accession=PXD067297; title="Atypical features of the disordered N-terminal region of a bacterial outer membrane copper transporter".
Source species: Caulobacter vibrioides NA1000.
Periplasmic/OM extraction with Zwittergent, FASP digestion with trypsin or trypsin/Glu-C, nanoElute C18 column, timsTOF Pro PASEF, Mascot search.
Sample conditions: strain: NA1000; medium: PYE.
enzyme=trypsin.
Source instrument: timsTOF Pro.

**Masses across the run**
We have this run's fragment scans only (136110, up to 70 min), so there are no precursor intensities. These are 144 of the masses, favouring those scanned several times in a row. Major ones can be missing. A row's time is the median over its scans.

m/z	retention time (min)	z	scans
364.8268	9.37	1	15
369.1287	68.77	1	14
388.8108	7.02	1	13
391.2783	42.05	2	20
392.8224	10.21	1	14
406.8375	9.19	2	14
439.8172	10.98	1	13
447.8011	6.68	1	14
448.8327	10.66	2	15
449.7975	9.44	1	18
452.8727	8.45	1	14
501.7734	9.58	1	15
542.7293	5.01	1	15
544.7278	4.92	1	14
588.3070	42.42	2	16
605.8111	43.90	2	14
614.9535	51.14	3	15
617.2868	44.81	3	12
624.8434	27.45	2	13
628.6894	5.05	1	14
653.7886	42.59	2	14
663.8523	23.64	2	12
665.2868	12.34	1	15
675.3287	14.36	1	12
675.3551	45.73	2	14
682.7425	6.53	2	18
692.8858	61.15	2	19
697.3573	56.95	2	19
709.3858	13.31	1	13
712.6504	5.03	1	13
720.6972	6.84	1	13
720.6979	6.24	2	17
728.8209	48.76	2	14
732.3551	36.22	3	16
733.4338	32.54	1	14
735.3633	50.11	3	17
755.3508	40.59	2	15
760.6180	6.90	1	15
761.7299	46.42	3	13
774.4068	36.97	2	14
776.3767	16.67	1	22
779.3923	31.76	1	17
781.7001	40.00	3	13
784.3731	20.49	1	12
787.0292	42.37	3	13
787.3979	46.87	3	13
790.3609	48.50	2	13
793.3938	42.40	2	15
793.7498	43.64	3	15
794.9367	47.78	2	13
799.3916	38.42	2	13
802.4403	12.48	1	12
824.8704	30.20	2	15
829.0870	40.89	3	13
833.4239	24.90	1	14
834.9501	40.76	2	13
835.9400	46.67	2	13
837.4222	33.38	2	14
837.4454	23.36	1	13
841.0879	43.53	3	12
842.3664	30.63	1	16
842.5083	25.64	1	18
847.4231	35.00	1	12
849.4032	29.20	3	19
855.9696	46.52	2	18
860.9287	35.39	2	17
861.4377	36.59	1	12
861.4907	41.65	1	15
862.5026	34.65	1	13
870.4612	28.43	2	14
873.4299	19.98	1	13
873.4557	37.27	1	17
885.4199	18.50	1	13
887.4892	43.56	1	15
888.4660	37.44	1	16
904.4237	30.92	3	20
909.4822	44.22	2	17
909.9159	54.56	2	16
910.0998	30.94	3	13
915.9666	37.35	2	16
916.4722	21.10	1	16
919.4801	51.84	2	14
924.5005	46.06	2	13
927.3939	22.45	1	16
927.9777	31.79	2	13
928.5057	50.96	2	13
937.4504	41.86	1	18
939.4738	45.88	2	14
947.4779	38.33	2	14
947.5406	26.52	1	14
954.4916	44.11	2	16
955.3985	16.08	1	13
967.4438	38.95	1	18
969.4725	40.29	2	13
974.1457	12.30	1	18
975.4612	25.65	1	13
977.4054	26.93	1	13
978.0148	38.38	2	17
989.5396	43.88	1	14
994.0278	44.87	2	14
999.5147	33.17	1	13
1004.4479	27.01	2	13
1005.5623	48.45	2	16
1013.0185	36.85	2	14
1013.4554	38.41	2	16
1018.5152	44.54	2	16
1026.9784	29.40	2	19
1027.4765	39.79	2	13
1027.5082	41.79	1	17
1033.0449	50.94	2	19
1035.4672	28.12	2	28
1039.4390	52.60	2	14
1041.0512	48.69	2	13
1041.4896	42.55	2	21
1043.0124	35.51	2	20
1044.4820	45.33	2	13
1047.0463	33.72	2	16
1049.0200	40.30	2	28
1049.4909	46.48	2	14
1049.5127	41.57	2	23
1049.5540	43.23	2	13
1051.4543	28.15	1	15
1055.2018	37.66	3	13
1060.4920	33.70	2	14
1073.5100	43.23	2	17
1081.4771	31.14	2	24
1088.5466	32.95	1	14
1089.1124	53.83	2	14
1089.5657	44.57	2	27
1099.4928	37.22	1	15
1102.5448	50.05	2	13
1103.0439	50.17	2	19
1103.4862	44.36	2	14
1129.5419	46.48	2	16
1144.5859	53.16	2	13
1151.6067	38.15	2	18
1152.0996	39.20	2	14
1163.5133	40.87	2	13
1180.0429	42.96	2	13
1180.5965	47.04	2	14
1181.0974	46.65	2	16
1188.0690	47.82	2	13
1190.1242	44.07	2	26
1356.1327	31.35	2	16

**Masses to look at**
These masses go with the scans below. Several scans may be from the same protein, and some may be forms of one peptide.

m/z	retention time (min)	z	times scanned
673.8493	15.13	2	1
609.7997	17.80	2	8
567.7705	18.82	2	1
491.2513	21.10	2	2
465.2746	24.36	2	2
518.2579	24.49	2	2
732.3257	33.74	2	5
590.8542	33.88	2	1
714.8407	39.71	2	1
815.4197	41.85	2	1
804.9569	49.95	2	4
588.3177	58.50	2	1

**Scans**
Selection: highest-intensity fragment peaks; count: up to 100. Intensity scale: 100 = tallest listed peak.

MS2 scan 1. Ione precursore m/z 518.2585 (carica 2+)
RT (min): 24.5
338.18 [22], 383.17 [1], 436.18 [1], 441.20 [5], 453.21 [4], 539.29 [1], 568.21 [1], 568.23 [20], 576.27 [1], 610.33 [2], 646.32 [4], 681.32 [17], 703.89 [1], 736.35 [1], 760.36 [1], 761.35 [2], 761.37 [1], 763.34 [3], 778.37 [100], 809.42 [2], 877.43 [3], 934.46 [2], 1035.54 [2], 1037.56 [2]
Assigned peaks: 338.18: y2 +YR, 453.21: y3 +D, 568.23: y4 +D, 681.32: y5 +I, 778.37: y6 +P, 877.43: y7 +V, 934.46: y8 +G, 436.18: y3-NH3, 760.36: y6-H2O, 761.35: y6-NH3, 441.20: internal PIDD
Proposed sequence: TGVPIDDYR
Confidence: 99%

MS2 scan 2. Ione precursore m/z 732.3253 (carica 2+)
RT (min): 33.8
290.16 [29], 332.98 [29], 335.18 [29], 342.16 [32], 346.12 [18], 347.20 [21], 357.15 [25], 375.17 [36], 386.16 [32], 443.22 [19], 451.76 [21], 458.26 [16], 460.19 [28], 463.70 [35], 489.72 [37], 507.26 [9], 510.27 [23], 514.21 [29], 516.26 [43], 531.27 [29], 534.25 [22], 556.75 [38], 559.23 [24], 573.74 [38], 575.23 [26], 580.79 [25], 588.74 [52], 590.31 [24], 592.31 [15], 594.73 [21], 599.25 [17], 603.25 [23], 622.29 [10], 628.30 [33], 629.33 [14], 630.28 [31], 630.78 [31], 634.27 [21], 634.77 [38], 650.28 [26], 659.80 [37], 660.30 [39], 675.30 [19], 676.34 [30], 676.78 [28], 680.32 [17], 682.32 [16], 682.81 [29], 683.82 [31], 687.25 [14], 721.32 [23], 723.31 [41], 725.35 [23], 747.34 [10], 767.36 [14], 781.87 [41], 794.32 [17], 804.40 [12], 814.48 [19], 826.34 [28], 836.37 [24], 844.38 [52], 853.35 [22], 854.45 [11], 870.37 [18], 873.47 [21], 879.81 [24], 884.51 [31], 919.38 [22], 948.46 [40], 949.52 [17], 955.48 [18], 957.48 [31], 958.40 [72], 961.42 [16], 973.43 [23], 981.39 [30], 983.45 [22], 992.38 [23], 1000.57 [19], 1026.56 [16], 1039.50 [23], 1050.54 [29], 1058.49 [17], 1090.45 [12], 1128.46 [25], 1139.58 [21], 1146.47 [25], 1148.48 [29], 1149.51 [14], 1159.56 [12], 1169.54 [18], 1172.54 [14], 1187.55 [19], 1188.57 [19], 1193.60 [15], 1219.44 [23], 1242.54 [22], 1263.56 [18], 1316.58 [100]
Assigned peaks: 628.30: y5, 844.38: y7 +TD, 958.40: y8 +N, 1146.47: y10 +GM, 573.74: y10^2, 630.28: y11^2 +I, 721.32: b7, 836.37: b8 +D, 973.43: b9 +H, 1187.55: b11 +TL, 1316.58: b12 +E, 1128.46: y10-H2O, 1242.54: y11-NH3, 603.25: b6-NH3, 1169.54: b11-H2O, 650.28: b12-NH3^2, 1159.56: a11, 723.31: parent-H2O^2, 630.78: y11^2 13C
Proposed sequence: FGIGMNTDHTLEE
Confidence: 99%

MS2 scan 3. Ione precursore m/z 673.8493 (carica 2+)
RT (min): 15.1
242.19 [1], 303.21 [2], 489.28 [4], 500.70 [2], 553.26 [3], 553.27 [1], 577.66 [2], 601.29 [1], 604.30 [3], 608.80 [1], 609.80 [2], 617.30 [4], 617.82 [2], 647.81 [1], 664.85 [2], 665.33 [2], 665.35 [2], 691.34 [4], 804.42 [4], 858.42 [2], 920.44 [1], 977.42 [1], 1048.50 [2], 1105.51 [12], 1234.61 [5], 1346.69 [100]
Assigned peaks: 303.21: y2 +RK, 489.28: y4 +AD, 604.30: y5 +D, 691.34: y6 +S, 804.42: y7 +L, 1048.50: y9 +ED, 1105.51: y10 +G, 553.26: y10^2, 617.30: y11^2 +K, 242.19: b2 +LK, 858.42: b8, 608.80: y11-NH3^2, 664.85: parent-H2O^2, 665.33: parent-NH3^2, 1346.69: parent, 665.35: parent-H2O^2 13C
Proposed sequence: LKGEDLSDADRK
Confidence: 99%

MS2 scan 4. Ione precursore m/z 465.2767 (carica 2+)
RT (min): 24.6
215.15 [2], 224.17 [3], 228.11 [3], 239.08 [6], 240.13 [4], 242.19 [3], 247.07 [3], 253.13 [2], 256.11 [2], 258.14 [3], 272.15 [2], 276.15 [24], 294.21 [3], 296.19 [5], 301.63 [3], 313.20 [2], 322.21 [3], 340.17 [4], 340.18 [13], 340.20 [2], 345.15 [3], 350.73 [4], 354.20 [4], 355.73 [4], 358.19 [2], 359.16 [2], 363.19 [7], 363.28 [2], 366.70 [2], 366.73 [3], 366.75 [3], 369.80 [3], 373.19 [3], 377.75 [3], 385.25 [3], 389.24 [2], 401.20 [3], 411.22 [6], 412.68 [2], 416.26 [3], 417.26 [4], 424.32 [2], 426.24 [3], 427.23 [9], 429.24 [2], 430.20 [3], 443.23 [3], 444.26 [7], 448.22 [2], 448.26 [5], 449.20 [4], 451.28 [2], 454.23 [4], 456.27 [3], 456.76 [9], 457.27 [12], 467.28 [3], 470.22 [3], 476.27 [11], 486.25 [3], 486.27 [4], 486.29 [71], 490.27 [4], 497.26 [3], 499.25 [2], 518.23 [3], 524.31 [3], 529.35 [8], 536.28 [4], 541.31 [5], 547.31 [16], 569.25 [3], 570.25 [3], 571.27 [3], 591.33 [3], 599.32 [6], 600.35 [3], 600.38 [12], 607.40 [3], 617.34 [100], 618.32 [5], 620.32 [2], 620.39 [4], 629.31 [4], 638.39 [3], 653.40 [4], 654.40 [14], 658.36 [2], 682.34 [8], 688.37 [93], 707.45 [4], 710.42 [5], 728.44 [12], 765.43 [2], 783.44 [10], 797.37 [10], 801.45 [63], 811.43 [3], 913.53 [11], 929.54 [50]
Assigned peaks: 276.15: y2 +EK, 389.24: y3 +L, 486.29: y4 +P, 617.34: y5 +M, 688.37: y6 +A, 801.45: y7 +L, 242.19: b2 +KL, 444.26: b4 +AM, 541.31: b5 +P, 654.40: b6 +L, 783.44: b7 +E, 599.32: y5-H2O, 224.17: b2-H2O, 296.19: b3-NH3, 427.23: b4-NH3, 765.43: b7-H2O, 929.54: parent, 340.18: internal PLE
Proposed sequence: KLAMPLEK
Confidence: 99%

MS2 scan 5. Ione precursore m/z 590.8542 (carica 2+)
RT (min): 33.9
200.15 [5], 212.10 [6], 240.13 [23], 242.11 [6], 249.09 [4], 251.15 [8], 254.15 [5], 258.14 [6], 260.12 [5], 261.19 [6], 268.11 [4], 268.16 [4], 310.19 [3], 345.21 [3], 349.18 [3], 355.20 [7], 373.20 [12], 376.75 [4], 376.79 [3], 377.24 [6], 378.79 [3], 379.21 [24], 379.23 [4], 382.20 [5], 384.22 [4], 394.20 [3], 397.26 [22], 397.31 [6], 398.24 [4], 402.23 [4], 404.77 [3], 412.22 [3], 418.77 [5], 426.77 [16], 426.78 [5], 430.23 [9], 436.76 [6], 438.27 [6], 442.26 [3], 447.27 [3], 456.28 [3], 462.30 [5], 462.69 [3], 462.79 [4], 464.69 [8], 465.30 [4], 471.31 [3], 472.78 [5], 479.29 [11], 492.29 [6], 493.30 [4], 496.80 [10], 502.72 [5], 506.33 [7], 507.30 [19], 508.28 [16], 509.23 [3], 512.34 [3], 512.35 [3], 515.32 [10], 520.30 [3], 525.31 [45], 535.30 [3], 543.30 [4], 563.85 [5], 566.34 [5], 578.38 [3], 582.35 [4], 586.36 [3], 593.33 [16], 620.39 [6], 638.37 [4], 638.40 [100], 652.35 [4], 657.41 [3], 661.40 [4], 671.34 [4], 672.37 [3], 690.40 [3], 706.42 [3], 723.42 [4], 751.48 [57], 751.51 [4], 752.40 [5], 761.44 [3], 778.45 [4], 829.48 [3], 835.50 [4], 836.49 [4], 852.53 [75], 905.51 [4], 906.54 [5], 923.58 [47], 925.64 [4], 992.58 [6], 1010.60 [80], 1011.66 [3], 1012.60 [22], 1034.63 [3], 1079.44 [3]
Assigned peaks: 397.26: y3 +HLK, 525.31: y4 +Q, 638.40: y5 +I, 751.48: y6 +I, 852.53: y7 +T, 426.77: y7^2, 923.58: y8 +A, 462.30: y8^2, 1010.60: y9 +S, 430.23: b5, 508.28: y4-NH3, 835.50: y7-NH3, 906.54: y8-NH3, 992.58: y9-H2O, 496.80: y9-H2O^2, 240.13: b3-H2O, 412.22: b5-H2O, 402.23: a5, 582.35: parent-NH3^2, 251.15: internal HL, 379.21: internal IQH, 456.28: internal TIIQ, 492.29: internal IIQH
Proposed sequence: GLSATIIQHLK
Confidence: 99%

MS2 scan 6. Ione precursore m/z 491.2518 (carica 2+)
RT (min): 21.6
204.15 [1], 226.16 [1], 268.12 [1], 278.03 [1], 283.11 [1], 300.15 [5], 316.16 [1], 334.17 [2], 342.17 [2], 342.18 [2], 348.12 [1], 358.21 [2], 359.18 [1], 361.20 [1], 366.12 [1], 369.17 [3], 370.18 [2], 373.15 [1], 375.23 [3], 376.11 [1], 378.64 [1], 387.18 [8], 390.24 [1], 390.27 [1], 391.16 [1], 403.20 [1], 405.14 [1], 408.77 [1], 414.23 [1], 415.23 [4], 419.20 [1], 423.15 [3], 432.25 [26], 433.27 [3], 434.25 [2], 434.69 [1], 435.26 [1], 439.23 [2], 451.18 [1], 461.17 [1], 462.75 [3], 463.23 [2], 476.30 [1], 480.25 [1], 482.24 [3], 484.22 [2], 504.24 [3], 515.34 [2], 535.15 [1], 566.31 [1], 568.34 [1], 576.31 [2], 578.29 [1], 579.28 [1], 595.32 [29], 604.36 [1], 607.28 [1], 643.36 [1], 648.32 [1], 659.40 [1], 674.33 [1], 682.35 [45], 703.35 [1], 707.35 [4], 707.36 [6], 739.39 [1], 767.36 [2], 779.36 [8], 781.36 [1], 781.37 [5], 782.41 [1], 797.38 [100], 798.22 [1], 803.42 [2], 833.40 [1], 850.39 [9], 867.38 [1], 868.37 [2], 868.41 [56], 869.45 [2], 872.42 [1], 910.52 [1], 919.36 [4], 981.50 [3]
Assigned peaks: 375.23: y3 +ISR, 432.25: y4 +G, 595.32: y5 +Y, 682.35: y6 +S, 797.38: y7 +D, 868.41: y8 +A, 300.15: b3 +LAD, 387.18: b4 +S, 607.28: b6 +YG, 358.21: y3-NH3, 415.23: y4-NH3, 578.29: y5-NH3, 779.36: y7-H2O, 850.39: y8-H2O, 369.17: b4-H2O, 579.28: a6, 482.24: parent-H2O^2, 423.15: internal DSYG
Proposed sequence: LADSYGISR
Confidence: 99%

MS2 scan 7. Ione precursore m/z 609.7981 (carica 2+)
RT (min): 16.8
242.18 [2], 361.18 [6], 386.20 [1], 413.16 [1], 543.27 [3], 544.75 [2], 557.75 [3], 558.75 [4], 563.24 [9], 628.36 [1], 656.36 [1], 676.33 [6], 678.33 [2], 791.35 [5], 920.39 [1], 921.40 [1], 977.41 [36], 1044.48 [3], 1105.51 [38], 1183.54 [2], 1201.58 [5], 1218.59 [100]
Against scan 3, this peptide measures about 128.10 Da lighter. Shared peaks include that scan's b2. Shifted by that mass: that scan's y4 to 361.18 (y3 here), y6 to 563.24 (y5 here), y7 to 676.33 (y6 here), y9 to 920.39 (y8 here), y10 to 977.41 (y9 here).
Assigned peaks: 361.18: y3 +ADR, 563.24: y5 +SD, 676.33: y6 +L, 791.35: y7 +D, 920.39: y8 +E, 977.41: y9 +G, 1105.51: y10 +K, 242.18: b2 +LK, 543.27: b5 +GED, 656.36: b6 +L, 1044.48: b10, 544.75: y10-NH3^2, 628.36: a6, 1218.59: parent, 921.40: y8 13C
Proposed sequence: LKGEDLSDADR
Confidence: 99%

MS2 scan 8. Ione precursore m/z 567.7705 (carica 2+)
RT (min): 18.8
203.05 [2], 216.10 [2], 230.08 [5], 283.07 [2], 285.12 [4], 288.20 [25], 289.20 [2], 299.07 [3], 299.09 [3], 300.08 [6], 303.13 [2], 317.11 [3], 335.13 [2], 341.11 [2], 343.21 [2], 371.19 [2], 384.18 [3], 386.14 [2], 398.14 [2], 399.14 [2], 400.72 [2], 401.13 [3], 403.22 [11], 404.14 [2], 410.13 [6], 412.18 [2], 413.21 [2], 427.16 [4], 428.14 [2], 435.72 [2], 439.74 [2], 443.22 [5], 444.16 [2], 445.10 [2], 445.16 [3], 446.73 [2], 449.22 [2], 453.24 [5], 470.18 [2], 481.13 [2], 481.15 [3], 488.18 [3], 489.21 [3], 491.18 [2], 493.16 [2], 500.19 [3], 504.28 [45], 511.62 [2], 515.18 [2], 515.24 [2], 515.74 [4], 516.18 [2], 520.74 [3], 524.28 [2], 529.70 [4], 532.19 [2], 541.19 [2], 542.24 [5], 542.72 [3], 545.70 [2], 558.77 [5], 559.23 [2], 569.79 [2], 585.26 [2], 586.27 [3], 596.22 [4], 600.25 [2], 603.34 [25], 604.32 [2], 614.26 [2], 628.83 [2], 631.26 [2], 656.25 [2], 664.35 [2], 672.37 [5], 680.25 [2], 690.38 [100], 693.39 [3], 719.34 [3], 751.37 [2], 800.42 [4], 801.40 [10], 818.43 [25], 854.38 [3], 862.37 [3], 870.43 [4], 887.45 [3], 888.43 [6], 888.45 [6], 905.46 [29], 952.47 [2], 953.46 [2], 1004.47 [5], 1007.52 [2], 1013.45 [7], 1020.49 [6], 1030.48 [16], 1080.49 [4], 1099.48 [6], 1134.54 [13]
Assigned peaks: 288.20: y2 +IR, 403.22: y3 +D, 504.28: y4 +T, 603.34: y5 +V, 690.38: y6 +S, 818.43: y7 +Q, 905.46: y8 +S, 453.24: y8^2, 1020.49: y9 +D, 230.08: b2 +ND, 317.11: b3 +S, 445.16: b4 +Q, 532.19: b5 +S, 631.26: b6 +V, 672.37: y6-H2O, 800.42: y7-H2O, 801.40: y7-NH3, 400.72: y7-H2O^2, 887.45: y8-H2O, 888.43: y8-NH3, 300.08: b3-NH3, 427.16: b4-H2O, 428.14: b4-NH3, 558.77: parent-H2O^2, 1134.54: parent, 285.12: internal SQS-H2O, 303.13: internal SQS
Proposed sequence: NDSQSVTDIR
Confidence: 99%

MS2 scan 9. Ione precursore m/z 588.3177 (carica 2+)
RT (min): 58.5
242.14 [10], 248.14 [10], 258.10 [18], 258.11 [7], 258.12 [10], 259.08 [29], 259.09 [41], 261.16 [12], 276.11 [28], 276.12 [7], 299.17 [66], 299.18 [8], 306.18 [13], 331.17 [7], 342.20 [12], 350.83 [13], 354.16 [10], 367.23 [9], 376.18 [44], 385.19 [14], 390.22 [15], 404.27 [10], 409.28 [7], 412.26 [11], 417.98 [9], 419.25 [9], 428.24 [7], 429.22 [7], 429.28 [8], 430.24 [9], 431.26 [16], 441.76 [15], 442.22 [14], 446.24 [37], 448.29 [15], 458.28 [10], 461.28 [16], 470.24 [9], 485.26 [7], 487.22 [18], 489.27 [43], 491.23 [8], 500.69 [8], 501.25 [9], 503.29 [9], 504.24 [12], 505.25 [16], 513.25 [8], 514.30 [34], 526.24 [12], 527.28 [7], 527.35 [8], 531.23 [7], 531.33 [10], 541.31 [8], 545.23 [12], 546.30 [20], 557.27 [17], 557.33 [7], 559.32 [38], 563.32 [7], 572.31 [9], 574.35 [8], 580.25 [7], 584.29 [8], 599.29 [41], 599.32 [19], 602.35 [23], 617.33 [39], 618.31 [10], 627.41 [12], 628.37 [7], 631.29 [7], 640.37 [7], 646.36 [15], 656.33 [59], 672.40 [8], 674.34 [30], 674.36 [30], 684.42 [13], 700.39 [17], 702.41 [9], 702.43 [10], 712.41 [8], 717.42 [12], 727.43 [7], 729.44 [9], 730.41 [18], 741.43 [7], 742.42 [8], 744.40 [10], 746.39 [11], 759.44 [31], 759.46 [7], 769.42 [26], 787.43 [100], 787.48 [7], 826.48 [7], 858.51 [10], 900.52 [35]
Assigned peaks: 276.12: y2 +QE, 730.41: y6, 299.17: b3 +GLQ, 446.24: b4 +F, 559.32: b5 +L, 674.34: b6 +D, 787.43: b7 +L, 900.52: b8 +I, 258.11: y2-H2O, 259.09: y2-NH3, 485.26: y4-NH3, 599.29: y5-H2O, 428.24: b4-H2O, 429.22: b4-NH3, 541.31: b5-H2O, 656.33: b6-H2O, 769.42: b7-H2O, 531.33: a5, 759.44: a7, 342.20: internal LDL, 376.18: internal FLD, 489.27: internal FLDL, 504.24: internal QFLD
Proposed sequence: GLQFLDLIQE
Confidence: 98%

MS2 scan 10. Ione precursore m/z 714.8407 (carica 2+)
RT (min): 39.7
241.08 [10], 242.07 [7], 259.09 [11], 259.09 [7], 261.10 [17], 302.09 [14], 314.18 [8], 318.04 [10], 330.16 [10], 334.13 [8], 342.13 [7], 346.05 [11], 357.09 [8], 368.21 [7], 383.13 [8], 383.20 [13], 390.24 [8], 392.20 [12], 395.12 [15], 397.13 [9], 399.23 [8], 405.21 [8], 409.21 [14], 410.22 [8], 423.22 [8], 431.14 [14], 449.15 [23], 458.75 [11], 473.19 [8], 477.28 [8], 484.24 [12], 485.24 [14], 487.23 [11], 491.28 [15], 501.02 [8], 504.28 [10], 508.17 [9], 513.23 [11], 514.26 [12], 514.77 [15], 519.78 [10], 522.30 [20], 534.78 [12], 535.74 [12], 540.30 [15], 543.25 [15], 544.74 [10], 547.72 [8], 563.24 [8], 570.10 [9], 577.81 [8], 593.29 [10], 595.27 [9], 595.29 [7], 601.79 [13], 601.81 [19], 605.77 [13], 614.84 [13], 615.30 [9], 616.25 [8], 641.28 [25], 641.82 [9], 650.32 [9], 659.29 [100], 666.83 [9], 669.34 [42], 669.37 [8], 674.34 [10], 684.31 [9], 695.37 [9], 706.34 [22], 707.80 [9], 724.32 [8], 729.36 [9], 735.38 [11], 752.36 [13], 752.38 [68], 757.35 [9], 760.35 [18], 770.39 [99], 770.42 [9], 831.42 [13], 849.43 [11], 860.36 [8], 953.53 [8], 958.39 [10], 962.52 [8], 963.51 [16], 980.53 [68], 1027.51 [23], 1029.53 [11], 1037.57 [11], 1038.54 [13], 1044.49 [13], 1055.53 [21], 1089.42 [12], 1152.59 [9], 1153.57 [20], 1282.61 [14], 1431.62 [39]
Assigned peaks: 449.15: y4, 659.29: y6 +PI, 760.35: y7 +T, 540.30: b5, 669.34: b6 +E, 770.39: b7 +T, 980.53: b9 +PI, 1037.57: b10 +G, 1152.59: b11 +D, 259.09: y2-H2O, 431.14: y4-H2O, 641.28: y6-H2O, 409.21: b4-H2O, 522.30: b5-H2O, 752.38: b7-H2O, 849.43: b8-H2O, 962.52: b9-H2O, 706.34: parent-NH3^2, 383.20: internal PIGD
Proposed sequence: EPISLETPIGDEE
Confidence: 99%

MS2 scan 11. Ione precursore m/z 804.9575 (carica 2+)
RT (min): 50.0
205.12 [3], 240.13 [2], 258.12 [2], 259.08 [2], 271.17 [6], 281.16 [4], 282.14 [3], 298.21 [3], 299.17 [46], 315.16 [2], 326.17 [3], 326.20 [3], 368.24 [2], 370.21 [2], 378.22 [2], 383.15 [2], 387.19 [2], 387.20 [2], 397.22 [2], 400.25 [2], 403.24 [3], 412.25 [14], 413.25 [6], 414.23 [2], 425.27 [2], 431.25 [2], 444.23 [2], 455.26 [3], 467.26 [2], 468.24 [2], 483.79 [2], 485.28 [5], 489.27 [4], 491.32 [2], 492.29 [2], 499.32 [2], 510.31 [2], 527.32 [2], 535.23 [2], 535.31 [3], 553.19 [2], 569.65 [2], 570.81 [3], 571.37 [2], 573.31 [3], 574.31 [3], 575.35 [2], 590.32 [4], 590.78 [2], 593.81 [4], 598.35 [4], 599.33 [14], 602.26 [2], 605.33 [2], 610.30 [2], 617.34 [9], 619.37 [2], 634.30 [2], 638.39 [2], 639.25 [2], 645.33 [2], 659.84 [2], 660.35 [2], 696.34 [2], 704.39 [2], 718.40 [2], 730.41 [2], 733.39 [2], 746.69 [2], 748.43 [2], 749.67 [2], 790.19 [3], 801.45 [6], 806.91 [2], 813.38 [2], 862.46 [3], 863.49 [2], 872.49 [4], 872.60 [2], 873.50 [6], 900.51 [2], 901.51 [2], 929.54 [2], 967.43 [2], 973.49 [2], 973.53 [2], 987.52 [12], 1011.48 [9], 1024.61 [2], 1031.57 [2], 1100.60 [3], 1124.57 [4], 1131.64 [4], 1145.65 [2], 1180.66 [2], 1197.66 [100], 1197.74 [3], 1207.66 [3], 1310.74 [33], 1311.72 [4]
Assigned peaks: 489.27: y4, 617.34: y5 +Q, 730.41: y6 +I, 801.45: y7 +A, 872.49: y8 +A, 987.52: y9 +D, 1100.60: y10 +I, 1197.66: y11 +P, 599.33: y11^2, 1310.74: y12 +L, 299.17: b3 +NAI, 412.25: b4 +L, 1207.66: b12, 590.32: y11-H2O^2, 281.16: b3-H2O, 492.29: b5-NH3, 862.46: b9-NH3, 271.17: a3, 298.21: internal AIL, 326.17: internal PID, 468.24: internal PIDAA
Proposed sequence: NAILPIDAAIQSNLR
Confidence: 99%

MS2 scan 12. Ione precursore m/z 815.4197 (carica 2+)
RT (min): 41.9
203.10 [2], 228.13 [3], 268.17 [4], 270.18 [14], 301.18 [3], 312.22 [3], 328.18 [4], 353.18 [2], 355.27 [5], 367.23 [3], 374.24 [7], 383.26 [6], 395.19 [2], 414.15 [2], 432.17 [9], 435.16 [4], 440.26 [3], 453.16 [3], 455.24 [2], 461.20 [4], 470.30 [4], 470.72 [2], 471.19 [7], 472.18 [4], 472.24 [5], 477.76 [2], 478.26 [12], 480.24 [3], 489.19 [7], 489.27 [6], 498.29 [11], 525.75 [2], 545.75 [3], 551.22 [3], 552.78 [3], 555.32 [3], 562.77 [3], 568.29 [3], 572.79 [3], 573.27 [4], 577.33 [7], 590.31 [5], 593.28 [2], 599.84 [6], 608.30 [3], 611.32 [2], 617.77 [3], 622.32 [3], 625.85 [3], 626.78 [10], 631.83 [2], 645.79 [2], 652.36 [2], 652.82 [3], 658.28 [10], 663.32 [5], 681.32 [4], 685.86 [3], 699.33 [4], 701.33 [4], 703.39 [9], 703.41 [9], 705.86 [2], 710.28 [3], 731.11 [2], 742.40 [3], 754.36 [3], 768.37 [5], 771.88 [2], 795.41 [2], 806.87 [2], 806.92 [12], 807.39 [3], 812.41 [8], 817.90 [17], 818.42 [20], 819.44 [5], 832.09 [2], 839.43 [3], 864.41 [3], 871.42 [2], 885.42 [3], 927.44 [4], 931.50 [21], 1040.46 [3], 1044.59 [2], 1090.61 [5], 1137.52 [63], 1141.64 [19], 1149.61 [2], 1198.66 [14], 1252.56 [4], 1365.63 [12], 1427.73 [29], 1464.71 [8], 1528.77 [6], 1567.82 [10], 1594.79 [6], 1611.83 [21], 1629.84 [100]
Assigned peaks: 374.24: y4, 489.27: y5 +D, 590.31: y6 +T, 703.41: y7 +L, 818.42: y8 +D, 931.50: y9 +L, 1044.59: y10 +L, 1141.64: y11 +P, 1198.66: y12 +G, 599.84: y12^2, 685.86: y14^2 +GD, 1427.73: y15 +G, 1528.77: y16 +T, 203.10: b2 +TT, 432.17: b5 +GGD, 489.19: b6 +G, 699.33: b8 +PL, 812.41: b9 +L, 927.44: b10 +D, 472.24: y5-NH3, 705.86: y15-NH3^2, 471.19: b6-H2O, 681.32: b8-H2O, 806.92: parent-NH3^2, 1629.84: parent, 268.17: internal GPL
Proposed sequence: TTGGDGPLLDLTDAGVK
Confidence: 99%

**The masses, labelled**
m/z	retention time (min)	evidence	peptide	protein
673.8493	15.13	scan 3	LKGEDLSDADRK	rpoD
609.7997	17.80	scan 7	LKGEDLSDADR	rpoD
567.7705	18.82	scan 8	NDSQSVTDIR	rpoD
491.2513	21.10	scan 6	LADSYGISR	rpoD
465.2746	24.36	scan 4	KLAMPLEK	rpoD
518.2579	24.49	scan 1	TGVPIDDYR	rpoD
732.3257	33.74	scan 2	FGIGMNTDHTLEE	rpoD
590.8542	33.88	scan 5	GLSATIIQHLK	rpoD
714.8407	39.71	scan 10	EPISLETPIGDEE	rpoD
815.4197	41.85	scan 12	TTGGDGPLLDLTDAGVK	rpoD
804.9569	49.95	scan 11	NAILPIDAAIQSNLR	rpoD
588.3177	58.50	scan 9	GLQFLDLIQE	rpoD

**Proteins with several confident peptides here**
- Scans 1, 2, 3, 4, 5, 6, 7, 8, 9, 10, 11 and 12: 12 peptides of RNA polymerase sigma factor RpoD (rpoD, P52324). These scans cover residues 14-30, 272-283, 287-297, 330-338, 371-380, 390-398, 437-446, 525-532, 542-554, 566-580 and 602-614 of its 652 residues.